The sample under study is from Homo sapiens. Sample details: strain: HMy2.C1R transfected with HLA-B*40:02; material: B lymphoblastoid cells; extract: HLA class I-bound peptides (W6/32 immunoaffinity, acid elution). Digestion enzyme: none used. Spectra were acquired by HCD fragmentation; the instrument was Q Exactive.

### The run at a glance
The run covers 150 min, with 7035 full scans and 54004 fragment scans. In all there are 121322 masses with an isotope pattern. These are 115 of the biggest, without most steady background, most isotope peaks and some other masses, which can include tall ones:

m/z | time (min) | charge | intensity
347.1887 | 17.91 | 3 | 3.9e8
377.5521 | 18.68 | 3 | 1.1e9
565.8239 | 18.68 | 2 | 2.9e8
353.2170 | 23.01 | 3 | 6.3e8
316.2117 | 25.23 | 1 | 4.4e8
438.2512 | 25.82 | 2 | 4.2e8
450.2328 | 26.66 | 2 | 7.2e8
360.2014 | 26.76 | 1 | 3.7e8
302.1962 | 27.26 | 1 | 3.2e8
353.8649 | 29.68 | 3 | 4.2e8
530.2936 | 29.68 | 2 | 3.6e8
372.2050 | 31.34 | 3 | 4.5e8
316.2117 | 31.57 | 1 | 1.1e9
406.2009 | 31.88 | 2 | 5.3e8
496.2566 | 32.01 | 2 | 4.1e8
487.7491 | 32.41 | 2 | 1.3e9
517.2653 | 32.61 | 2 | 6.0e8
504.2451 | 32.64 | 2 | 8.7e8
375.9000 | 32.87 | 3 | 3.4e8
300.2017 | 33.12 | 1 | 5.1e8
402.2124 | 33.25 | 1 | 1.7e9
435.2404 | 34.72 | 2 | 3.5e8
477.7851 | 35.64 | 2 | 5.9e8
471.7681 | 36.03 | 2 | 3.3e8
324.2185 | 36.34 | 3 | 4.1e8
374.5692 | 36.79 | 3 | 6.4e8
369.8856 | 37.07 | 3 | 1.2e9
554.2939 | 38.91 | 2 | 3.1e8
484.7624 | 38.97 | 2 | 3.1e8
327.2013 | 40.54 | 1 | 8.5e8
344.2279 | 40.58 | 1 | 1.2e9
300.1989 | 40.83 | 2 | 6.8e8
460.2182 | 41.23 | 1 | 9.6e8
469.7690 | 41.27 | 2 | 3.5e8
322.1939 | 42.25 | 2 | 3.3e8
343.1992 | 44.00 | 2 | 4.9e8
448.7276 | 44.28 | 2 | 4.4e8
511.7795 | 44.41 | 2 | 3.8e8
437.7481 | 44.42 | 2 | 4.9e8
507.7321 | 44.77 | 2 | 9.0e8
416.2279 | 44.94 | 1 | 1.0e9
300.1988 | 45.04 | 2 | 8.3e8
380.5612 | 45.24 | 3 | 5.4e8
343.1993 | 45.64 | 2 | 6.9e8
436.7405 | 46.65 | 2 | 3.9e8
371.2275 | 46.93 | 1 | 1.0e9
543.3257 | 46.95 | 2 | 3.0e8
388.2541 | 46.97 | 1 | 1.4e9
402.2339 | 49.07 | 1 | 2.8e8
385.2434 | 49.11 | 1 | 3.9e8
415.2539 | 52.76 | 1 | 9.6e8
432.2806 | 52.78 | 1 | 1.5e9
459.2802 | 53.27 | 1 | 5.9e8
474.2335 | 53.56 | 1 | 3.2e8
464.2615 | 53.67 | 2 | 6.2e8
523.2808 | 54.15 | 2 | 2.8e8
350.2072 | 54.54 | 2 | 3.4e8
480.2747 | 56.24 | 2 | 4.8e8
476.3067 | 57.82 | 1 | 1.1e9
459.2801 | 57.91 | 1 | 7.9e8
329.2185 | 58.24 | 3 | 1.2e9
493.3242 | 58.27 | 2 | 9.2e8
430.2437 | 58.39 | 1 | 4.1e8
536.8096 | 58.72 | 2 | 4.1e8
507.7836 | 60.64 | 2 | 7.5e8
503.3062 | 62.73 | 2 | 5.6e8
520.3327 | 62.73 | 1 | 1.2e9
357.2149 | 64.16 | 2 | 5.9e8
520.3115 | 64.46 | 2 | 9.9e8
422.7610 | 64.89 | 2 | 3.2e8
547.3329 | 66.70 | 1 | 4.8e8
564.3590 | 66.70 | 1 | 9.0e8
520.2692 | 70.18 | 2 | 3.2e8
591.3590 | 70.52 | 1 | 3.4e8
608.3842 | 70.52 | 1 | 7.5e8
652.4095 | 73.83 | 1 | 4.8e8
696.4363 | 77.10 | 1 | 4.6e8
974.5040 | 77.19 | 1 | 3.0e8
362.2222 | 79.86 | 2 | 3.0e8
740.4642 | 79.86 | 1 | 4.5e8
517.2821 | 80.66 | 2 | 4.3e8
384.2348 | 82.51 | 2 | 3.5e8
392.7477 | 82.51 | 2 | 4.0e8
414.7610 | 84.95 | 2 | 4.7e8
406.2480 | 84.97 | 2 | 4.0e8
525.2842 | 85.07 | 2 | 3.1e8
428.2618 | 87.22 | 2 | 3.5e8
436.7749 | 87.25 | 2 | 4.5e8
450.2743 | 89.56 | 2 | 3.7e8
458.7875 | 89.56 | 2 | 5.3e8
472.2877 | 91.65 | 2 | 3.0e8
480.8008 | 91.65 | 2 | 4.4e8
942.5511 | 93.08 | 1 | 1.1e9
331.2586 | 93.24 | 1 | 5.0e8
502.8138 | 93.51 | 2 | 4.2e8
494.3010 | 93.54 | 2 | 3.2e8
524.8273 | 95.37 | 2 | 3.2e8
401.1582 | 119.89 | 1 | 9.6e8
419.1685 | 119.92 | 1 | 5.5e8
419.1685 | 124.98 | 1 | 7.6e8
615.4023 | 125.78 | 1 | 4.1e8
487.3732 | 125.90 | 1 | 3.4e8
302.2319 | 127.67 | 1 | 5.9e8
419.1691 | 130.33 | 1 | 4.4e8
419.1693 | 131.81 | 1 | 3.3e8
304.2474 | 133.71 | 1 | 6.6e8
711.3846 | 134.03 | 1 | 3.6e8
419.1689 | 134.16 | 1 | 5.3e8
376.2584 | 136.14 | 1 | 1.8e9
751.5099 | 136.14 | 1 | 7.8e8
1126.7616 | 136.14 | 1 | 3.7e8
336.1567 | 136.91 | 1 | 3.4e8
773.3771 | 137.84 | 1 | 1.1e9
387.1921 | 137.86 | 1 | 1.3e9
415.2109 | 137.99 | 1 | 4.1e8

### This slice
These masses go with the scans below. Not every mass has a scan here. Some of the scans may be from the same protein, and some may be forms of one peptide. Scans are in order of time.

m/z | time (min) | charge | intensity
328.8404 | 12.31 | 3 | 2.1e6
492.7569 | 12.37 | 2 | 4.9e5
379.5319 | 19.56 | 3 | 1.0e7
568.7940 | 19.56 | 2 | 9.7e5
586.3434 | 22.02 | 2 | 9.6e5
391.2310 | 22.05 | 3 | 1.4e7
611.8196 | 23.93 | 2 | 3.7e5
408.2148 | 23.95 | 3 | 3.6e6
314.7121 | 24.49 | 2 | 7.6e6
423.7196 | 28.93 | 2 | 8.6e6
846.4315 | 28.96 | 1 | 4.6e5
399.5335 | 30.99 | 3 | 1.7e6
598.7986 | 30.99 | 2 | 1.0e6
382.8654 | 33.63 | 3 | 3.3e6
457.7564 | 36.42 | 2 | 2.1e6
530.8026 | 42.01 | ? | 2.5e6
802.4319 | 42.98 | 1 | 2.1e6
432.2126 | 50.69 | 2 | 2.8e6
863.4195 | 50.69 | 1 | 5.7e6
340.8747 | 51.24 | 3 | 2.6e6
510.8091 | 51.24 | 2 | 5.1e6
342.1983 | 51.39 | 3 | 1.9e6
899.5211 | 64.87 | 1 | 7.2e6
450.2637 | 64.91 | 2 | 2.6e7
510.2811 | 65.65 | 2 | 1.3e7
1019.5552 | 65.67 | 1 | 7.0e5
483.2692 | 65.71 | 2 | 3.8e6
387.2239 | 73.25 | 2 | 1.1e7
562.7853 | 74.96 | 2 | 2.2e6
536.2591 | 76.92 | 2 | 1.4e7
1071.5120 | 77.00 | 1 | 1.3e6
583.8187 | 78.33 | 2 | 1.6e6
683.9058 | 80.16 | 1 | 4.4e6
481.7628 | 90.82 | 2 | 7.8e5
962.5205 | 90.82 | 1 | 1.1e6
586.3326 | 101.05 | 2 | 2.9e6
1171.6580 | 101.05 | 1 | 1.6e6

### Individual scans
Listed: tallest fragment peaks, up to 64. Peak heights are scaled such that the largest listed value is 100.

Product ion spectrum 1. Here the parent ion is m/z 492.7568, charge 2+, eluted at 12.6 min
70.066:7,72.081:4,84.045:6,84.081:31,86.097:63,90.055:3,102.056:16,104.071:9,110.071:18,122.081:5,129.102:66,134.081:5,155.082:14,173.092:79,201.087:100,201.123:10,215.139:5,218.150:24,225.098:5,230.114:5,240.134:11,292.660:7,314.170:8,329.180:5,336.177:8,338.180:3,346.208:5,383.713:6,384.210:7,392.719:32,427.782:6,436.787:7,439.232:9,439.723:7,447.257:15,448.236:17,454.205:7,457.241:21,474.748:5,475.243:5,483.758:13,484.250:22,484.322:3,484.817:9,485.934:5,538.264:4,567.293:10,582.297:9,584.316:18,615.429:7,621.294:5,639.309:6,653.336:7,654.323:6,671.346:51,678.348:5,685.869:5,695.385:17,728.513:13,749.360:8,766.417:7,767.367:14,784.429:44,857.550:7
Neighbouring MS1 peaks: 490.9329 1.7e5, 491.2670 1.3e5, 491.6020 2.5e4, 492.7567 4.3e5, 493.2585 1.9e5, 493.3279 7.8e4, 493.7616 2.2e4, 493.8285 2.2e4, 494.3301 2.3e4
Fragment ions:
90.06  y1 +A
218.15  y2 +K
346.21  y3 +Q
447.26  y4 +T
584.32  y5 +H
292.66  y5++
671.35  y6 +S
336.18  y6++
784.43  y7 +I
392.72  y7++
457.24  y8++ +E
201.09  b2 +AE
314.17  b3 +I
538.26  b5 +SH
639.31  b6 +T
767.37  b7 +Q
448.24  b8++ +K
201.12  y2-NH3
329.18  y3-NH3
567.29  y5-NH3
653.34  y6-H2O
654.32  y6-NH3
766.42  y7-H2O
383.71  y7-H2O++
384.21  y7-NH3++
621.29  b6-H2O
749.36  b7-H2O
439.23  b8-H2O++
439.72  b8-NH3++
173.09  a2
483.76  parent-H2O++
484.25  parent-NH3++
225.10  int(SH)
230.11  int(TQ)
338.18  int(ISH)
454.21  int(SHTQ)
84.05  Imm-E-H2O
84.08  Imm-K-NH3
86.10  Imm-L/I
102.06  Imm-E
110.07  Imm-H
Possible identities:
1. AEISHTQKA, probable

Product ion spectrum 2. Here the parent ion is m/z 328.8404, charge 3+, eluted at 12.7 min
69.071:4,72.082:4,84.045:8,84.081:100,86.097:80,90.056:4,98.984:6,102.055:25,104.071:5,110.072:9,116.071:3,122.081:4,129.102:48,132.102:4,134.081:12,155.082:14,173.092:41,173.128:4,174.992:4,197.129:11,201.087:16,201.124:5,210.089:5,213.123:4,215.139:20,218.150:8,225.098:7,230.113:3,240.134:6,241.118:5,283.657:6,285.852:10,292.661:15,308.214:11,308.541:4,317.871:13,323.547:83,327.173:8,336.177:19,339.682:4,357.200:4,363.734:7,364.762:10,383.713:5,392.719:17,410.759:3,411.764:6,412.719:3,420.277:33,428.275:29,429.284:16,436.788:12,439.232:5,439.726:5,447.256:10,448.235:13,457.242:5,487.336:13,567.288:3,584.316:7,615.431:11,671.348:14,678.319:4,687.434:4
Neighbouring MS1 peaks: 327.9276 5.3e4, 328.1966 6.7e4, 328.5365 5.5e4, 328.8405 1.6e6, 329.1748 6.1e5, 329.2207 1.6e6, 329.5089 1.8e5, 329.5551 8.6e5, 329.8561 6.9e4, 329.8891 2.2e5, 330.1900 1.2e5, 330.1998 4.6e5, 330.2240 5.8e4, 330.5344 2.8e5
Same neutral mass as scan 1, at another charge and at about the same time. Shared peaks include that scan's y2, y4, y5, y5++, y6, y6++, y7++ and y8++.
Fragment ions:
90.06  y1 +A
218.15  y2 +K
447.26  y4 +TQ
584.32  y5 +H
292.66  y5++
671.35  y6 +S
336.18  y6++
392.72  y7++ +I
457.24  y8++ +E
201.09  b2 +AE
448.24  b8++
201.12  y2-NH3
567.29  y5-NH3
283.66  y5-H2O++
327.17  y6-H2O++
383.71  y7-H2O++
439.23  b8-H2O++
439.73  b8-NH3++
173.09  a2
84.05  Imm-E-H2O
84.08  Imm-K-NH3
86.10  Imm-L/I
102.06  Imm-E
110.07  Imm-H
Possible identities:
1. AEISHTQKA, probable

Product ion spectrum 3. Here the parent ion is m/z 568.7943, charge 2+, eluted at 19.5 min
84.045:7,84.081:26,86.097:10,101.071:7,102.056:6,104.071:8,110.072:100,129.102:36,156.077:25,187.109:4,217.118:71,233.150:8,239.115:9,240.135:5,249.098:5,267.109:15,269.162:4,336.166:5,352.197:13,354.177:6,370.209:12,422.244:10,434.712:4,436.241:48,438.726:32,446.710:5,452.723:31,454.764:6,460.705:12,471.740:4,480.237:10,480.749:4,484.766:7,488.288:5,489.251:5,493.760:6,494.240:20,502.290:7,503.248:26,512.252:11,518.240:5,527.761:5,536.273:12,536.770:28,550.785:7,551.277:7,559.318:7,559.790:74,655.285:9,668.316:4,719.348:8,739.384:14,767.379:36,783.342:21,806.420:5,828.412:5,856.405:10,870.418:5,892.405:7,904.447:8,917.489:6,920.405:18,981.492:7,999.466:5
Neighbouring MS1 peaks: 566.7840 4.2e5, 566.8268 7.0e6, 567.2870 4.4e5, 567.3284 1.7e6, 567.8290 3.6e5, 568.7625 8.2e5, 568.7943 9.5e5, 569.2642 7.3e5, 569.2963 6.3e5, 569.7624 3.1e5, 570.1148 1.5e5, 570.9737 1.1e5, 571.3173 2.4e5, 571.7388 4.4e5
Fragment ions:
233.15  y2 +TL
370.21  y3 +H
480.24  b4
668.32  b6 +TS
767.38  b7 +V
904.45  b8 +H
452.72  b8++
503.25  b9++ +T
352.20  y3-H2O
494.24  b9-H2O++
739.38  a7
559.79  parent-H2O++
84.05  Imm-E-H2O
86.10  Imm-L/I
102.06  Imm-E
110.07  Imm-H
Possible identities:
1. REGHTSVHTL, confident
Looks chimeric with: HEM[Oxidation]QIQHPT (2+, m/z 568.76): y2 217.12, b2 267.11, y3 354.18, b5 655.29, b6 783.34, y7 870.42, b7 920.41

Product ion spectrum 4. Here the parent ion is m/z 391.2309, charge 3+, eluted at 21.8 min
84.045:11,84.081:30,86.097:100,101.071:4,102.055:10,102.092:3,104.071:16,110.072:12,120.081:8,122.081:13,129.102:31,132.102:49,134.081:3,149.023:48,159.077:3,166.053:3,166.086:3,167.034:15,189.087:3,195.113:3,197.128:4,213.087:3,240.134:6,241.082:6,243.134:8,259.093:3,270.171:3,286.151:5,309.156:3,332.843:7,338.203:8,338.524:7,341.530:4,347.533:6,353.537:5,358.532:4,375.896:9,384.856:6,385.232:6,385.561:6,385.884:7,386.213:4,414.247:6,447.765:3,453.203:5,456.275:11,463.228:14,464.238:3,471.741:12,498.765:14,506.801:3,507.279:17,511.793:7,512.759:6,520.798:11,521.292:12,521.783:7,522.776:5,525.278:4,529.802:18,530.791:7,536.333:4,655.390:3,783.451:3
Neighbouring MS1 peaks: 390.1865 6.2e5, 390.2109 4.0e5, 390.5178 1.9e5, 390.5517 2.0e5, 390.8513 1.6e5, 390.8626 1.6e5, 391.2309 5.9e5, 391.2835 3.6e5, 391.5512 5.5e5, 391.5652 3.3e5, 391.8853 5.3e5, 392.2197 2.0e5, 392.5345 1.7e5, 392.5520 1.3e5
Fragment ions:
132.10  y1 +L
286.15  b2 +RE
414.25  b3 +K
655.39  b5 +LQ
783.45  b6 +Q
456.28  b7++ +K
520.80  b8++ +E
243.13  y2-H2O
447.77  b7-NH3++
511.79  b8-H2O++
385.23  parent-H2O+++
385.56  parent-NH3+++
84.05  Imm-E-H2O
84.08  Imm-K-NH3
86.10  Imm-L/I
101.07  Imm-Q
102.06  Imm-E
Possible identities:
1. REKLQQKEL, confident

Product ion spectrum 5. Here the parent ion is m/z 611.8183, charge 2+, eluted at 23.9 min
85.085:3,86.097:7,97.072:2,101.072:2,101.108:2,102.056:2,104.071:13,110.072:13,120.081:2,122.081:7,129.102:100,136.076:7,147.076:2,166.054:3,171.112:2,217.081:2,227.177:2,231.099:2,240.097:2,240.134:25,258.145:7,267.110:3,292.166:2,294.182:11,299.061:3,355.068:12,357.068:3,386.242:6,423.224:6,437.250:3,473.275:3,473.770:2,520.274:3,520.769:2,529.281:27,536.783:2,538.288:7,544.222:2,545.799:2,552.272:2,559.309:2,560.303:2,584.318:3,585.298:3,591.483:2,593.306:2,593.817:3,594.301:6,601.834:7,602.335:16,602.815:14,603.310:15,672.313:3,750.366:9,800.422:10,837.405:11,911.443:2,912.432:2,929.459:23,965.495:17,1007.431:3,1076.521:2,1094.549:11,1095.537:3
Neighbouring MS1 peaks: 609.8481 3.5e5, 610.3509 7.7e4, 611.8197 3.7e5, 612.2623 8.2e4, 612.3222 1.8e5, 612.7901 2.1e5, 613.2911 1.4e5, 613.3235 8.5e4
Fragment ions:
294.18  y2 +KF
423.22  y3 +E
552.27  y4 +E
750.37  y6 +PT
837.41  y7 +S
965.50  y8 +K
1094.55  y9 +E
258.15  b2 +KE
386.24  b3 +K
473.28  b4 +S
800.42  b7 +PTE
929.46  b8 +E
529.28  b9++ +K
1076.52  y9-H2O
240.13  b2-H2O
911.44  b8-H2O
912.43  b8-NH3
520.27  b9-H2O++
520.77  b9-NH3++
101.11  a1
602.82  parent-H2O++
603.31  parent-NH3++
231.10  int(TE)
102.06  Imm-E
120.08  Imm-F
Possible identities:
1. KEKSPTEEKF, confident

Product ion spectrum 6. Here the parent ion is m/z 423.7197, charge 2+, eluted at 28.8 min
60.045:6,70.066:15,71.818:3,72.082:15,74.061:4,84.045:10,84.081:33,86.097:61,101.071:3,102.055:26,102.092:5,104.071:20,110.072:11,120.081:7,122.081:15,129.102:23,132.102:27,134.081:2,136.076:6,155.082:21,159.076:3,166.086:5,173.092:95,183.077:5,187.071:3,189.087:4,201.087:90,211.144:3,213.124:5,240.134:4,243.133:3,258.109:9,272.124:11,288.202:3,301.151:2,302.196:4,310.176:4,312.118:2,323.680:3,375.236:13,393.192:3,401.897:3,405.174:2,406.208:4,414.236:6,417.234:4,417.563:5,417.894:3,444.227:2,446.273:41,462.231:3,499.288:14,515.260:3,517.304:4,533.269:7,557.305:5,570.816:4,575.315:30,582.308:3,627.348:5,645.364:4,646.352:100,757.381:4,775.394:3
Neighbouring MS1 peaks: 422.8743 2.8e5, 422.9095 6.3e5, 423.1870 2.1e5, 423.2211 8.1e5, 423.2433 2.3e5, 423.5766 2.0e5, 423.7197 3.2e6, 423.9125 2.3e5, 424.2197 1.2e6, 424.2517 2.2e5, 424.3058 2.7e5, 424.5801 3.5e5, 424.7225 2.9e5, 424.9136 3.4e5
Fragment ions:
132.10  y1 +L
288.20  y2 +R
375.24  y3 +S
446.27  y4 +A
575.32  y5 +E
646.35  y6 +A
323.68  y6++
775.39  y7 +E
201.09  b2 +AE
272.12  b3 +A
557.31  y5-H2O
757.38  y7-H2O
183.08  b2-H2O
173.09  a2
159.08  int(AS)
60.05  Imm-S
84.05  Imm-E-H2O
86.10  Imm-L/I
102.06  Imm-E
Possible identities:
1. AEAEASRL, confident

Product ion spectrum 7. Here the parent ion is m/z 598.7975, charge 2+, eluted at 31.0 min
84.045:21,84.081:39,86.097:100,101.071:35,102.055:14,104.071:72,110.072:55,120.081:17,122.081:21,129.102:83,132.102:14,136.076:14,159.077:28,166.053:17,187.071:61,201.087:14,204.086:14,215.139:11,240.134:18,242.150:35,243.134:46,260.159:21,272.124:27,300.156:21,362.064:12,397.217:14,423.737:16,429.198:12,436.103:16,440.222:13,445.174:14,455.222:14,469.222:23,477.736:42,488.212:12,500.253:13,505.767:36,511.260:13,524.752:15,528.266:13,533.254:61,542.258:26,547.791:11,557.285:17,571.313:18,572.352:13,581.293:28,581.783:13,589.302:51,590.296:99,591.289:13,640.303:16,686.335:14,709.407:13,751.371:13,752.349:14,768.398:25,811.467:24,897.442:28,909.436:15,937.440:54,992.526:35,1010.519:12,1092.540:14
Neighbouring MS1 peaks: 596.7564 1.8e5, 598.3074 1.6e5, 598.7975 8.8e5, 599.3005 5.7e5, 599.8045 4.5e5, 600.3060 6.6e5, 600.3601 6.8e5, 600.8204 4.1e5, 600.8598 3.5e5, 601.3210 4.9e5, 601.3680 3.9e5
Fragment ions:
132.10  y1 +L
260.16  y2 +Q
397.22  y3 +H
511.26  y4 +N
640.30  y5 +E
768.40  y6 +K
897.44  y7 +E
1010.52  y8 +L
505.77  y8++
187.07  b2 +GE
300.16  b3 +L
429.20  b4 +E
557.29  b5 +K
686.34  b6 +E
937.44  b8 +NH
469.22  b8++
533.25  b9++ +Q
242.15  y2-H2O
243.13  y2-NH3
751.37  y6-NH3
440.22  y7-H2O++
992.53  y8-H2O
159.08  a2
909.44  a8
84.05  Imm-E-H2O
84.08  Imm-K-NH3
86.10  Imm-L/I
101.07  Imm-Q
102.06  Imm-E
110.07  Imm-H
Possible identities:
1. GELEKENHQL, confident

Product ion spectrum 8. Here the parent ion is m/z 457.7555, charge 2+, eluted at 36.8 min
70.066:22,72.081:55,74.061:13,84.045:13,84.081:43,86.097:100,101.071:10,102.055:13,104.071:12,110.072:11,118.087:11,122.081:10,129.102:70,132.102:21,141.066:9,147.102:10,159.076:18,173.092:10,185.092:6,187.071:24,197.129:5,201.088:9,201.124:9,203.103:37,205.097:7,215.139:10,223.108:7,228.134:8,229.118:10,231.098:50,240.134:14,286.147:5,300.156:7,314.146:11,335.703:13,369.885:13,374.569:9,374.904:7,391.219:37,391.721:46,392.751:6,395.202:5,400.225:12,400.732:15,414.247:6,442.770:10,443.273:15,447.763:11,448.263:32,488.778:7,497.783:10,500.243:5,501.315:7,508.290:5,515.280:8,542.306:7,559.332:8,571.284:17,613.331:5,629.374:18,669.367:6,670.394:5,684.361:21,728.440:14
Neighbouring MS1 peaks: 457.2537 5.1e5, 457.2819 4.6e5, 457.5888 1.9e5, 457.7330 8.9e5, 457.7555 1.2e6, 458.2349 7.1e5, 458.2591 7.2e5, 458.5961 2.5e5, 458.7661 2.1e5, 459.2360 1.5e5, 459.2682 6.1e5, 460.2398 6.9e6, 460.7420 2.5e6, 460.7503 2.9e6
Fragment ions:
118.09  y1 +V
501.32  y4 +RVQ
629.37  y5 +Q
728.44  y6 +V
187.07  b2 +GE
669.37  b6
228.13  y2-H2O
229.12  y2-NH3
159.08  a2
72.08  Imm-V
84.05  Imm-E-H2O
101.07  Imm-Q
102.06  Imm-E
Possible identities:
1. GEVQRVQV, confident

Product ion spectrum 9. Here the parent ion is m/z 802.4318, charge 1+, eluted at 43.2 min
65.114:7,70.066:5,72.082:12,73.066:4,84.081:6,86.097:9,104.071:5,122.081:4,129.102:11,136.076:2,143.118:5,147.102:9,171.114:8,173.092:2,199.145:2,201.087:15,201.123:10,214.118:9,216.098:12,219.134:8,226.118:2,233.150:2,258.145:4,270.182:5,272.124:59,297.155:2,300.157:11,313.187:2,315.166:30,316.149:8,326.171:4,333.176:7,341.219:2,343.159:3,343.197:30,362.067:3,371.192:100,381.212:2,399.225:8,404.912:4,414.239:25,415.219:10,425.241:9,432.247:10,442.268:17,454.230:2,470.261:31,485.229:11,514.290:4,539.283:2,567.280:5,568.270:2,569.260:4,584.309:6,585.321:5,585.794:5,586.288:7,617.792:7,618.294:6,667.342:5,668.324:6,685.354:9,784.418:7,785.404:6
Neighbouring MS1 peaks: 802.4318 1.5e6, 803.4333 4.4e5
Fragment ions:
219.13  y2 +TV
333.18  y3 +N
432.25  y4 +V
201.09  b2 +AE
272.12  b3 +A
371.19  b4 +V
470.26  b5 +V
584.31  b6 +N
685.35  b7 +T
201.12  y2-H2O
315.17  y3-H2O
414.24  y4-H2O
415.22  y4-NH3
514.29  y5-NH3
585.32  y6-NH3
567.28  b6-NH3
667.34  b7-H2O
668.32  b7-NH3
173.09  a2
343.20  a4
442.27  a5
784.42  parent-H2O
785.40  parent-NH3
143.12  int(AV-CO)
171.11  int(AV)
199.15  int(VV)
214.12  int(VN)
216.10  int(NT)
270.18  int(AVV)
300.16  int(EAV)
313.19  int(VVN)
399.23  int(EAVV)
72.08  Imm-V
Possible identities:
1. AEAVVNTV, confident

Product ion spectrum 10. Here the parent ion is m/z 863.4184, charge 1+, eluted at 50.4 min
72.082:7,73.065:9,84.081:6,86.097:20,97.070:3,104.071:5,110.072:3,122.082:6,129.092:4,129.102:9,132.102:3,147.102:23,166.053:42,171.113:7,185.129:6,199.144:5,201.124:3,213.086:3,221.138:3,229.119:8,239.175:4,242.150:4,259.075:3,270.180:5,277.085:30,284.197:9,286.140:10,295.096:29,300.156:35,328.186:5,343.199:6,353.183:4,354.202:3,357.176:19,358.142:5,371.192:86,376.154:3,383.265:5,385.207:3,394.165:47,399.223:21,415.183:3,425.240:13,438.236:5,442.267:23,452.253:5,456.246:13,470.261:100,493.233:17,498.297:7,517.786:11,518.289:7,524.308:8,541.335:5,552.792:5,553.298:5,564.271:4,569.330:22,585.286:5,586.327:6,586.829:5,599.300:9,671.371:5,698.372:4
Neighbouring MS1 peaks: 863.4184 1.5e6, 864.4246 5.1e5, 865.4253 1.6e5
Fragment ions:
166.05  y1 +M[Oxidation]
295.10  y2 +E
394.17  y3 +V
493.23  y4 +V
564.27  y5 +A
300.16  b3 +ADI
371.19  b4 +A
470.26  b5 +V
569.33  b6 +V
698.37  b7 +E
277.09  y2-H2O
376.15  y3-H2O
353.18  b4-H2O
452.25  b5-H2O
343.20  a4
442.27  a5
541.34  a6
171.11  int(AV)
185.13  int(IA)
199.14  int(VV)
201.12  int(DI-CO)
229.12  int(DI)
270.18  int(AVV)
284.20  int(IAV)
328.19  int(VVE)
383.27  int(IAVV)
399.22  int(DIAV)
72.08  Imm-V
86.10  Imm-L/I
Possible identities:
1. ADIAVVEM[Oxidation], confident

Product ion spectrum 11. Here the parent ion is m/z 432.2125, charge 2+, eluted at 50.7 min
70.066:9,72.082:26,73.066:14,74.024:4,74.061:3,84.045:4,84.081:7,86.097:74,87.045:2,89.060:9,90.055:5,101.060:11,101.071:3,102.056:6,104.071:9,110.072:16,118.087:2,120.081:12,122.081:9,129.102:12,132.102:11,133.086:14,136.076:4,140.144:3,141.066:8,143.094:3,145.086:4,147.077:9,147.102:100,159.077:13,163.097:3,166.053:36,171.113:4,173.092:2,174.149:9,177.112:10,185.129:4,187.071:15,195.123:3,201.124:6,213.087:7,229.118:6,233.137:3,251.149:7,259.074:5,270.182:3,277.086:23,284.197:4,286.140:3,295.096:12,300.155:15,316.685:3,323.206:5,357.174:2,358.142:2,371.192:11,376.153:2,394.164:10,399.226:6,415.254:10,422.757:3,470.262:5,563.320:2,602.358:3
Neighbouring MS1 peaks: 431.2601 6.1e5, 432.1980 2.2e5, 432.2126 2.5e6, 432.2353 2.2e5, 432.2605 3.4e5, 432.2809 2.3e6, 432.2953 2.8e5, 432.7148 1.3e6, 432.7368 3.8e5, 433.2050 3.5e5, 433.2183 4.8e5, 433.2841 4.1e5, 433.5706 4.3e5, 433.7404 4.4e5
The same neutral mass as scan 10, at another charge and at about the same time. The peaks in common include that scan's b3, b4, b5, y1, y2 and y3.
Fragment ions:
166.05  y1 +M[Oxidation]
295.10  y2 +E
394.16  y3 +V
187.07  b2 +AD
300.16  b3 +I
371.19  b4 +A
470.26  b5 +V
277.09  y2-H2O
376.15  y3-H2O
159.08  a2
270.18  int(AVV)
284.20  int(IAV)
399.23  int(DIAV)
72.08  Imm-V
84.05  Imm-E-H2O
86.10  Imm-L/I
102.06  Imm-E
Possible identities:
1. ADIAVVEM[Oxidation], confident

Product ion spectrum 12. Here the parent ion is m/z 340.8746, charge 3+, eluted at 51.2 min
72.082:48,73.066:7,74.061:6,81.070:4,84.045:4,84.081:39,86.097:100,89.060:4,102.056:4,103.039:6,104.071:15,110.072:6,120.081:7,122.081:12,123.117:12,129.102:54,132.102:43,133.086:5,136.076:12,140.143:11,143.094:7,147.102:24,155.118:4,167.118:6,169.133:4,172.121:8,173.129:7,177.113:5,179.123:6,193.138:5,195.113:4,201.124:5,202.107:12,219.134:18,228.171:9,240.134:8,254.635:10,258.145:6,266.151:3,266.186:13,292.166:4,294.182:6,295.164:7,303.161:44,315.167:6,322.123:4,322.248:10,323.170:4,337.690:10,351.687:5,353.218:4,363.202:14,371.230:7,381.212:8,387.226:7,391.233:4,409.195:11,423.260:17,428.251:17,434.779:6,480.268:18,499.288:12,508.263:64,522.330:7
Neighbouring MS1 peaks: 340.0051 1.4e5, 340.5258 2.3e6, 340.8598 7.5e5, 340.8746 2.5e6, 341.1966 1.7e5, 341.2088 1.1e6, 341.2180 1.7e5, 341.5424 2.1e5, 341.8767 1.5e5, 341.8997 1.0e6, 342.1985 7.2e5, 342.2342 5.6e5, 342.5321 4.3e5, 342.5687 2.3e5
Fragment ions:
132.10  y1 +L
295.16  y2 +Y
423.26  y3 +K
522.33  y4 +V
258.15  b2 +KE
371.23  b3 +I
428.25  b4 +G
499.29  b5 +A
240.13  b2-H2O
353.22  b3-H2O
177.11  b3-H2O++
391.23  int(VKY)
72.08  Imm-V
84.05  Imm-E-H2O
84.08  Imm-K-NH3
86.10  Imm-L/I
102.06  Imm-E
136.08  Imm-Y
Possible identities:
1. KEIGAVKYL, confident

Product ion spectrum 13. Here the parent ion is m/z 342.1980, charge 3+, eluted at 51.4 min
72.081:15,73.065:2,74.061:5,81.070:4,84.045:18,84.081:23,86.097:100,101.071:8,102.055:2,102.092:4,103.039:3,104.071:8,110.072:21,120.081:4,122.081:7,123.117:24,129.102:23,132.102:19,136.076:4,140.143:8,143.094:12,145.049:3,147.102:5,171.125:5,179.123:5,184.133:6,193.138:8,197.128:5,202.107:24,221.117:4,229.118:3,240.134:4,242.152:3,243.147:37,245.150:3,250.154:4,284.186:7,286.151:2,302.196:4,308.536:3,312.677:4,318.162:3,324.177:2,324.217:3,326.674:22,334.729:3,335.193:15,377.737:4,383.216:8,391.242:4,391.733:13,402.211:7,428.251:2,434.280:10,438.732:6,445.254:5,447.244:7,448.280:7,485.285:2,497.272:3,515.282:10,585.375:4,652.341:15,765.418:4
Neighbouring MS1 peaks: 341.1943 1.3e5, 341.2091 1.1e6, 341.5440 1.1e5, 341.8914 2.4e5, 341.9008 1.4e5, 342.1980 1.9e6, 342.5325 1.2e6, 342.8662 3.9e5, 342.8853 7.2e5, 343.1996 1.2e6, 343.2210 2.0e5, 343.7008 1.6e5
Fragment ions:
132.10  y1 +L
515.28  b5
652.34  b6 +H
326.67  b6++
765.42  b7 +I
383.22  b7++
447.24  b8++ +Q
242.15  y2-H2O
240.13  b2-H2O
497.27  b5-H2O
318.16  b6-NH3++
438.73  b8-NH3++
72.08  Imm-V
84.05  Imm-E-H2O
84.08  Imm-K-NH3
86.10  Imm-L/I
101.07  Imm-Q
102.06  Imm-E
110.07  Imm-H
Possible identities:
1. KEASVHIQL, confident

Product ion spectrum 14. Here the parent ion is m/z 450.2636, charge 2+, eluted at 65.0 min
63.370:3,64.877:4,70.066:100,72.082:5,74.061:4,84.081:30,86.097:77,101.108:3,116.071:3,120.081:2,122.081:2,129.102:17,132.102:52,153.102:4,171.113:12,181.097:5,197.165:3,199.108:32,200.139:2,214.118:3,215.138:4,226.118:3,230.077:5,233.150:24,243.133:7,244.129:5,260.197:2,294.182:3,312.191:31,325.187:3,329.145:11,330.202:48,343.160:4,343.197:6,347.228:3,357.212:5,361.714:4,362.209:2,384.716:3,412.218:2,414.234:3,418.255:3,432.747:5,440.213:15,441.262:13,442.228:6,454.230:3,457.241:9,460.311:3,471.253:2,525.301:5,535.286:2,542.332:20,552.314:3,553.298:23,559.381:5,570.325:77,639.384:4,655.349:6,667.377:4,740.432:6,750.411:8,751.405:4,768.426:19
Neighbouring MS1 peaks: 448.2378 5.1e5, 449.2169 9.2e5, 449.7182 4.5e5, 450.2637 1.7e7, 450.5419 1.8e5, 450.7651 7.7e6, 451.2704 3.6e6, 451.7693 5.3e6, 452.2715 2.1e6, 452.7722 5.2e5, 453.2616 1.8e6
Fragment ions:
132.10  y1 +L
233.15  y2 +T
330.20  y3 +P
244.13  b2 +KD
343.20  b3 +V
457.24  b4 +N
570.33  b5 +I
667.38  b6 +P
768.43  b7 +T
384.72  b7++
215.14  y2-H2O
312.19  y3-H2O
226.12  b2-H2O
325.19  b3-H2O
440.21  b4-NH3
552.31  b5-H2O
553.30  b5-NH3
750.41  b7-H2O
751.41  b7-NH3
101.11  a1
542.33  a5
639.38  a6
740.43  a7
441.26  parent-H2O++
171.11  int(PT-CO)
181.10  int(PT-H2O)
199.11  int(PT)
214.12  int(VN)
329.15  int(DVN)
442.23  int(DVNI)
70.07  Imm-P
72.08  Imm-V
74.06  Imm-T
84.08  Imm-K-NH3
86.10  Imm-L/I
Possible identities:
1. KDVNIPTL, confident

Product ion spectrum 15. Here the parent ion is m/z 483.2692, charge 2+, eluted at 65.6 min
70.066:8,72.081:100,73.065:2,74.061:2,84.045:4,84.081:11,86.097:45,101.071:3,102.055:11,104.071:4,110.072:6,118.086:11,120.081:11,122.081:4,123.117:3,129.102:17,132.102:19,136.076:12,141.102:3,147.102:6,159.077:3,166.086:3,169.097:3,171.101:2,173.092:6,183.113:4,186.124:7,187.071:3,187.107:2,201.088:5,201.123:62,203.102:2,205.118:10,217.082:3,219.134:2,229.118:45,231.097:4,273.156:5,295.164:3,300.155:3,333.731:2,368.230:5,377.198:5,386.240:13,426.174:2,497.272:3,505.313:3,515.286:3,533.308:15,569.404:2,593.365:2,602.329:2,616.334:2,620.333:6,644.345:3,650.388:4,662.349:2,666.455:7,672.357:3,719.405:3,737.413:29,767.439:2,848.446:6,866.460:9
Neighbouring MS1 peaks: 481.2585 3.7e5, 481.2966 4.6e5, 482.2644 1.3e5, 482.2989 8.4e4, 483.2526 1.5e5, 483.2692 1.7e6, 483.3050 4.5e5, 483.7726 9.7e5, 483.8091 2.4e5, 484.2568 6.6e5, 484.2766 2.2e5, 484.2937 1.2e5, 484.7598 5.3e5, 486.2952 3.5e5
Fragment ions:
118.09  y1 +V
205.12  y2 +S
593.37  y5 +KLF
650.39  y6 +G
737.41  y7 +S
866.46  y8 +E
229.12  b2 +VE
848.45  b8
187.11  y2-H2O
719.41  y7-H2O
201.12  a2
186.12  int(GK)
217.08  int(ES)
273.16  int(SGK)
386.24  int(SGKL)
72.08  Imm-V
84.05  Imm-E-H2O
84.08  Imm-K-NH3
86.10  Imm-L/I
102.06  Imm-E
120.08  Imm-F
Possible identities:
1. VESGKLFSV, confident

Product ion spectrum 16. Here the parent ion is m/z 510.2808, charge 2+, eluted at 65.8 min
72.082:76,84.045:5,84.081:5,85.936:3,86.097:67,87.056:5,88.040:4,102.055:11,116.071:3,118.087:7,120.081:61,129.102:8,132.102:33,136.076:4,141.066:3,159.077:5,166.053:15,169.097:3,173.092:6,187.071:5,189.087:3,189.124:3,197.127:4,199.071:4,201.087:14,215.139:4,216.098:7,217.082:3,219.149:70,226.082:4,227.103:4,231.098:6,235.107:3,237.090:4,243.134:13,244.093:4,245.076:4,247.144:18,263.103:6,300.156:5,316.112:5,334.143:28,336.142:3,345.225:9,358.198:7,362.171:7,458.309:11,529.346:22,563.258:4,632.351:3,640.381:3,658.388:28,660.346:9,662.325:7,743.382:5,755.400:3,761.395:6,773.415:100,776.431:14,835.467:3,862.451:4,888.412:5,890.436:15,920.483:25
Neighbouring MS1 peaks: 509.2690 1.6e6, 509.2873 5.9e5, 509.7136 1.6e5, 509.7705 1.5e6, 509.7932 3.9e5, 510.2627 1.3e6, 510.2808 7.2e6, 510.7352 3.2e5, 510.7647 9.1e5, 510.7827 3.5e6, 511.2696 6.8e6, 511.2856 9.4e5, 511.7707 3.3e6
Fragment ions:
118.09  y1 +V
189.12  y2 +A
345.23  y3 +R
458.31  y4 +I
529.35  y5 +A
658.39  y6 +E
773.42  y7 +D
920.48  y8 +F
247.14  b2 +VF
362.17  b3 +D
640.38  y6-H2O
755.40  y7-H2O
219.15  a2
173.09  int(EA-CO)
201.09  int(EA)
217.08  int(DE-CO)
235.11  int(FD-CO)
245.08  int(DE)
263.10  int(FD)
316.11  int(DEA)
72.08  Imm-V
84.05  Imm-E-H2O
86.10  Imm-L/I
88.04  Imm-D
102.06  Imm-E
120.08  Imm-F
Possible identities:
1. VFDEAIRAV, confident
Looks chimeric with: NEYRVPEL (2+, m/z 510.26): y1 132.10, b2 244.09, y3 358.20, b4 563.26, b5 662.33, y6 776.43

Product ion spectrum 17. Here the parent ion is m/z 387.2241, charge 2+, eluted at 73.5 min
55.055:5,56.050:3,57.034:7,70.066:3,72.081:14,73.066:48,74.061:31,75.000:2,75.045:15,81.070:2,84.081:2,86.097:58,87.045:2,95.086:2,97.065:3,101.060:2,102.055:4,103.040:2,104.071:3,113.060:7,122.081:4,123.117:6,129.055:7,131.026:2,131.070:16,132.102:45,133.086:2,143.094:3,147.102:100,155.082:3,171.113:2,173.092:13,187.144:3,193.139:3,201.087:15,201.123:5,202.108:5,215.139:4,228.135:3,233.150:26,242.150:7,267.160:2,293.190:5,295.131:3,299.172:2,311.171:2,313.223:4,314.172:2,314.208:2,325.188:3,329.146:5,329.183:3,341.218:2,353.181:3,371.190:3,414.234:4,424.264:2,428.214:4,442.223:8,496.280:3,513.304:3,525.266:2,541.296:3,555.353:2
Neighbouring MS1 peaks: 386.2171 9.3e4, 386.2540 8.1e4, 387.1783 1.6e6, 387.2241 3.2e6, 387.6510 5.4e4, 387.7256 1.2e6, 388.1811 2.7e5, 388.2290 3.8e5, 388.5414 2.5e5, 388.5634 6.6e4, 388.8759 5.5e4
Fragment ions:
132.10  y1 +L
233.15  y2 +T
201.09  b2 +AE
314.17  b3 +I
371.19  b4 +G
541.30  b6 +AV
215.14  y2-H2O
314.21  y3-H2O
555.35  y6-H2O
353.18  b4-H2O
173.09  a2
513.30  a6
228.14  int(GAV)
242.15  int(IGA)
329.18  int(GAVT)
341.22  int(IGAV)
72.08  Imm-V
74.06  Imm-T
86.10  Imm-L/I
102.06  Imm-E
Possible identities:
1. AEIGAVTL, confident

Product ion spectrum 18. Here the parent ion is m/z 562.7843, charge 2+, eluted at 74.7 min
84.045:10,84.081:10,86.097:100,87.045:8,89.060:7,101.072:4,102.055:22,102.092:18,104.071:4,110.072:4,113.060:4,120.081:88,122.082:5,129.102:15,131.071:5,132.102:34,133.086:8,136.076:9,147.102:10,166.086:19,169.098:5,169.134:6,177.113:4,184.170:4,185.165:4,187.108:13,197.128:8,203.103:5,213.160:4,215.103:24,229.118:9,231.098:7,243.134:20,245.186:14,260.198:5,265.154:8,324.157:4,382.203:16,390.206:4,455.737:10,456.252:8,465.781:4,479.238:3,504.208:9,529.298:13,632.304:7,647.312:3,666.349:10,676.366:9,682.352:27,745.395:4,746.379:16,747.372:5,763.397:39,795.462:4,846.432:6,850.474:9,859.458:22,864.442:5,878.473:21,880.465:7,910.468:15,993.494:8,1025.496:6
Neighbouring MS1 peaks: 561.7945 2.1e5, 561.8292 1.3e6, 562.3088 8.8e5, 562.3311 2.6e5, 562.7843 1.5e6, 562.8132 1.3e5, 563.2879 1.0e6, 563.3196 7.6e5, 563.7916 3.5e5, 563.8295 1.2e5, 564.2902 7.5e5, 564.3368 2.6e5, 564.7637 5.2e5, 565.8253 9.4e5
Fragment ions:
132.10  y1 +L
260.20  y2 +K
666.35  y5 +YQD
763.40  y6 +P
382.20  y6++
910.47  y7 +F
455.74  y7++
1025.50  y8 +D
215.10  b2 +VD
745.40  y6-H2O
746.38  y6-NH3
187.11  a2
504.21  int(PYQD)
632.30  int(PYQDK)
84.05  Imm-Q-NH3
84.08  Imm-K-NH3
86.10  Imm-L/I
101.07  Imm-Q
120.08  Imm-F
136.08  Imm-Y
Possible identities:
1. VDFPYQDKL, confident

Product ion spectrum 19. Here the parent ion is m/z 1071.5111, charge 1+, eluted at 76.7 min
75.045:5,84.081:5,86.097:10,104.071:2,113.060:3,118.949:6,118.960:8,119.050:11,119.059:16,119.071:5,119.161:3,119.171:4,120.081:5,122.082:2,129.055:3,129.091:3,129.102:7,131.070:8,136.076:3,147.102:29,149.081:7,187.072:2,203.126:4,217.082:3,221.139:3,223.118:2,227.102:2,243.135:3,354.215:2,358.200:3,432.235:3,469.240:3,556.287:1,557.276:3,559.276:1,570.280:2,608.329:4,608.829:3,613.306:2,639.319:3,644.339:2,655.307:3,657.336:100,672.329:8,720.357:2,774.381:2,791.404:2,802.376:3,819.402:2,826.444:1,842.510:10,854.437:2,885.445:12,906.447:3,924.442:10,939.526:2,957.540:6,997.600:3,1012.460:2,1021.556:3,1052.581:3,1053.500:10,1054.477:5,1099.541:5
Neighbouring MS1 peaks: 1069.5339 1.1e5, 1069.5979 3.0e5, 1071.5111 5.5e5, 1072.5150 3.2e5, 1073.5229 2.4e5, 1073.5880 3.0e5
Fragment ions:
556.29  y4
657.34  y5 +T
885.45  y7 +ID
187.07  b2 +GE
672.33  b6
819.40  b7 +F
906.45  b8 +S
639.32  y5-H2O
655.31  b6-NH3
802.38  b7-NH3
644.34  a6
791.40  a7
1053.50  parent-H2O
1054.48  parent-NH3
217.08  int(DT)
243.14  int(EI)
86.10  Imm-L/I
120.08  Imm-F
Possible identities:
1. GEIDTRFSF, confident

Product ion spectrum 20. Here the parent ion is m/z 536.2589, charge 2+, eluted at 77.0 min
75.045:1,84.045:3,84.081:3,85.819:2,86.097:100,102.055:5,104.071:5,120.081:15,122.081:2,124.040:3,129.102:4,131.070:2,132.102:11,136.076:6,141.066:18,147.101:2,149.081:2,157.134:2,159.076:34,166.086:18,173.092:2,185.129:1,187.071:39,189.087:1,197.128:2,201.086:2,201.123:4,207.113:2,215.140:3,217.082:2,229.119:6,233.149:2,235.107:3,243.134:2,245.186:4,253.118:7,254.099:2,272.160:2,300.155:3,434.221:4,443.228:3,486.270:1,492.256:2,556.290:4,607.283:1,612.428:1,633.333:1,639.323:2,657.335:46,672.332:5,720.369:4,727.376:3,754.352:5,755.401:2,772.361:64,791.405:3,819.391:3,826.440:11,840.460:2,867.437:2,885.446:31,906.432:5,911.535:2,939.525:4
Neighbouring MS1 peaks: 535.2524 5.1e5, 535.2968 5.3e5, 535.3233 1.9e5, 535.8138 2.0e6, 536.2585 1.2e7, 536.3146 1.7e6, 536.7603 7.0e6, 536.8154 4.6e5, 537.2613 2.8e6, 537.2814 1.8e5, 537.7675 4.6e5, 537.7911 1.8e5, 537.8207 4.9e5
Same neutral mass as scan 19, at another charge and at about the same time. The peaks in common include scan 19's b2, b6, b8, y4, y5 and y7.
Fragment ions:
166.09  y1 +F
253.12  y2 +S
556.29  y4 +RF
657.34  y5 +T
772.36  y6 +D
885.45  y7 +I
443.23  y7++
187.07  b2 +GE
300.16  b3 +I
672.33  b6 +DTR
906.43  b8 +FS
235.11  y2-H2O
639.32  y5-H2O
754.35  y6-H2O
867.44  y7-H2O
434.22  y7-H2O++
159.08  a2
272.16  a3
189.09  int(DT-CO)
201.12  int(ID-CO)
215.14  int(EI-CO)
217.08  int(DT)
229.12  int(ID)
243.13  int(EI)
486.27  int(IDTR)
492.26  int(TRFS)
84.05  Imm-E-H2O
86.10  Imm-L/I
102.06  Imm-E
120.08  Imm-F
Possible identities:
1. GEIDTRFSF, confident

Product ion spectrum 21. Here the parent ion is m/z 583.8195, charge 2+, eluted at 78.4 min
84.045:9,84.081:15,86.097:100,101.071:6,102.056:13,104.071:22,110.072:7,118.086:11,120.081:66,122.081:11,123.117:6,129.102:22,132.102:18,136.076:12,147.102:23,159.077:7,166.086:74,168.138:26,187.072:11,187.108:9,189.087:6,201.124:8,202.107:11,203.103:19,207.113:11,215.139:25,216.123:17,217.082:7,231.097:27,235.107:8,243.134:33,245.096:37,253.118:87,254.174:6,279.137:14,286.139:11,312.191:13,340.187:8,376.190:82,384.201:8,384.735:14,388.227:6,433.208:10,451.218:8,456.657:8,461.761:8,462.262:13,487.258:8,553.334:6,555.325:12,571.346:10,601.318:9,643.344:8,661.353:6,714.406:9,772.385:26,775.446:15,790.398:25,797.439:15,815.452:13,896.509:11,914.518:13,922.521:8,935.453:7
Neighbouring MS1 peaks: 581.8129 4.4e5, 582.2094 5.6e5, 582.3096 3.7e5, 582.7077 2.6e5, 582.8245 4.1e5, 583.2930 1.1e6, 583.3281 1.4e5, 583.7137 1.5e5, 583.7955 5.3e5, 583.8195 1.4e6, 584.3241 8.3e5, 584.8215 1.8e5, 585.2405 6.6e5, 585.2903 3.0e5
Fragment ions:
166.09  y1 +F
253.12  y2 +S
231.10  b2 +TE
601.32  b5 +IKE
714.41  b6 +I
815.45  b7 +T
914.52  b8 +V
235.11  y2-H2O
797.44  b7-H2O
896.51  b8-H2O
203.10  a2
84.05  Imm-E-H2O
84.08  Imm-K-NH3
86.10  Imm-L/I
102.06  Imm-E
120.08  Imm-F
Possible identities:
1. TEIKEITVSF, confident

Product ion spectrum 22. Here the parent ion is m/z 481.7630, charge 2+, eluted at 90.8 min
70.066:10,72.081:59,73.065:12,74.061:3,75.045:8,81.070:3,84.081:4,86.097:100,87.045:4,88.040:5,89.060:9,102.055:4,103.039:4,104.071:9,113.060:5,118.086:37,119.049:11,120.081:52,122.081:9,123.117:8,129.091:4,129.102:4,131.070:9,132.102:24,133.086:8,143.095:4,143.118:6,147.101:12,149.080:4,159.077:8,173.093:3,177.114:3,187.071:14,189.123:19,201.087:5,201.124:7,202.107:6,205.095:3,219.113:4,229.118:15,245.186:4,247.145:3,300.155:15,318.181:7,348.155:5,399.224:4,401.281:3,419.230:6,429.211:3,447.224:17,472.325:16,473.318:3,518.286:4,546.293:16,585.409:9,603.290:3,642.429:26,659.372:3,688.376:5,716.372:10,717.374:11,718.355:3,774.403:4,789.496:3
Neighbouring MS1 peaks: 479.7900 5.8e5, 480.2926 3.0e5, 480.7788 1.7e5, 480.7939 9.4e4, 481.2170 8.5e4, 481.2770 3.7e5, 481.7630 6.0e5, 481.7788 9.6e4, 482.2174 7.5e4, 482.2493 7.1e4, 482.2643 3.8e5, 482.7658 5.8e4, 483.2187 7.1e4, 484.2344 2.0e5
Fragment ions:
118.09  y1 +V
189.12  y2 +A
229.12  b2 +VE
300.16  b3 +A
447.22  b4 +F
546.29  b5 +V
659.37  b6 +I
774.40  b7 +D
399.22  y4-H2O
429.21  b4-H2O
201.12  a2
419.23  a4
159.08  int(DA-CO)
173.09  int(EA-CO)
187.07  int(DA)
201.09  int(EA)
219.11  int(AF)
247.15  int(FV)
318.18  int(AFV)
348.16  int(EAF)
72.08  Imm-V
86.10  Imm-L/I
88.04  Imm-D
102.06  Imm-E
120.08  Imm-F
Possible identities:
1. VEAFVIDAV, confident

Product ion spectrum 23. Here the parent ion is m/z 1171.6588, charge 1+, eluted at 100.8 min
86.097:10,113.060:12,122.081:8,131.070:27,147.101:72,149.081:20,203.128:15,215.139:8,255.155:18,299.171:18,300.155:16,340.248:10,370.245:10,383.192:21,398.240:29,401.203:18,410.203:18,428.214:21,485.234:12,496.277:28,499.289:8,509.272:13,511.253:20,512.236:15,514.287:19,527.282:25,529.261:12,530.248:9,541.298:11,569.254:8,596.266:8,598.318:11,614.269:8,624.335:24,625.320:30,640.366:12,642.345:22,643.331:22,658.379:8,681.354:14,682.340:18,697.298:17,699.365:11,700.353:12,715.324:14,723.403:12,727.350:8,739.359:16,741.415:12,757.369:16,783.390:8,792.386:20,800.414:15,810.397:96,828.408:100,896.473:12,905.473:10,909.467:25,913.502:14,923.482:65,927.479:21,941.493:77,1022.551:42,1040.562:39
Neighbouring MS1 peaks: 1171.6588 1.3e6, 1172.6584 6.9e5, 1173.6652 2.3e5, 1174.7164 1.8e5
Fragment ions:
658.38  y7
300.16  b3 +GEL
401.20  b4 +T
514.29  b5 +L
643.33  b6 +E
700.35  b7 +G
757.37  b8 +G
828.41  b9 +A
941.49  b10 +L
1040.56  b11 +V
640.37  y7-H2O
625.32  b6-H2O
682.34  b7-H2O
739.36  b8-H2O
810.40  b9-H2O
923.48  b10-H2O
1022.55  b11-H2O
800.41  a9
913.50  a10
215.14  int(LT)
299.17  int(GGAL)
86.10  Imm-L/I
Possible identities:
1. GELTLEGGALVL, confident

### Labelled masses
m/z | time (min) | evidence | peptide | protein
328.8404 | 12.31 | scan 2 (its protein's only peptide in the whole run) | AEISHTQKA | TRB (or a close relative) (rests on one peptide)
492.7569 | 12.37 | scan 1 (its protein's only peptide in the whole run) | AEISHTQKA | TRB (or a close relative) (rests on one peptide)
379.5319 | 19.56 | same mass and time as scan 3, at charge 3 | REGHTSVHTL | SPG7
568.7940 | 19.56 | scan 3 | REGHTSVHTL | SPG7
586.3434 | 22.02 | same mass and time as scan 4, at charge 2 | REKLQQKEL | HMMR
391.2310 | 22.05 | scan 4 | REKLQQKEL | HMMR
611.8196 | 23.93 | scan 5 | KEKSPTEEKF | PIK3CG
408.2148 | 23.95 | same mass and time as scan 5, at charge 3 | KEKSPTEEKF | PIK3CG
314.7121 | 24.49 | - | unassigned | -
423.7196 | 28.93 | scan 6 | AEAEASRL | APOL3
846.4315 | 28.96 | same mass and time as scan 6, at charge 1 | AEAEASRL | APOL3
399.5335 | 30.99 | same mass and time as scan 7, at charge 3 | GELEKENHQL | CCDC88C
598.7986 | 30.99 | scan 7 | GELEKENHQL | CCDC88C
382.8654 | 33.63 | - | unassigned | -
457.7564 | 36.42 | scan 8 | GEVQRVQV | SPG7
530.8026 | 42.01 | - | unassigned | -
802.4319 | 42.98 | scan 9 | AEAVVNTV | FTSJ3
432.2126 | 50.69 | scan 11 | ADIAVVEM[Oxidation] | MAP3K5
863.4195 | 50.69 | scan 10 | ADIAVVEM[Oxidation] | MAP3K5
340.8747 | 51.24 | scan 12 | KEIGAVKYL | RAC1
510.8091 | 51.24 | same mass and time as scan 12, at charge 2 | KEIGAVKYL | RAC1
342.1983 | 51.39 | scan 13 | KEASVHIQL | ITGA4
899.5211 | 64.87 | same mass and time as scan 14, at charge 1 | KDVNIPTL | DLGAP5
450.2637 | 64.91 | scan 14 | KDVNIPTL | DLGAP5
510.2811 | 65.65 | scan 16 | VFDEAIRAV | RAC1 (or a close relative)
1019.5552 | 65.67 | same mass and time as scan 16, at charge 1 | VFDEAIRAV | RAC1 (or a close relative)
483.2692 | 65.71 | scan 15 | VESGKLFSV | NUP160
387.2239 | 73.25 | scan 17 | AEIGAVTL | TSEN34
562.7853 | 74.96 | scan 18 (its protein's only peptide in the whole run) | VDFPYQDKL | CHAC2 (rests on one peptide)
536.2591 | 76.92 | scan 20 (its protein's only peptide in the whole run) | GEIDTRFSF | RABGGTB (rests on one peptide)
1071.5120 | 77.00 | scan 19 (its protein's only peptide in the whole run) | GEIDTRFSF | RABGGTB (rests on one peptide)
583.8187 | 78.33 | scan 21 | TEIKEITVSF | HMMR
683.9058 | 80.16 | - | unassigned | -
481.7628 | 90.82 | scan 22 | VEAFVIDAV | EIF3M
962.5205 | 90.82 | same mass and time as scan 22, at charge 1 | VEAFVIDAV | EIF3M
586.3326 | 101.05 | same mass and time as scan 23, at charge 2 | GELTLEGGALVL | MCM7
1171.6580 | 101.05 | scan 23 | GELTLEGGALVL | MCM7

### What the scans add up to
- Scans 3 and 8: 2 peptides of Mitochondrial inner membrane m-AAA protease component paraplegin (SPG7, Q9UQ90). These scans cover residues 178-185 and 534-543 of its 795 residues.
- Scans 4 and 21: 2 peptides of Hyaluronan mediated motility receptor (HMMR, O75330). These scans cover residues 332-340 and 524-533 of its 724 residues.
- Scans 12 and 16: 2 peptides of Ras-related C3 botulinum toxin substrate 1 (RAC1, P63000). These scans cover residues 147-155 and 168-176 of its 192 residues. 1 of the peptides could also come from a close relative.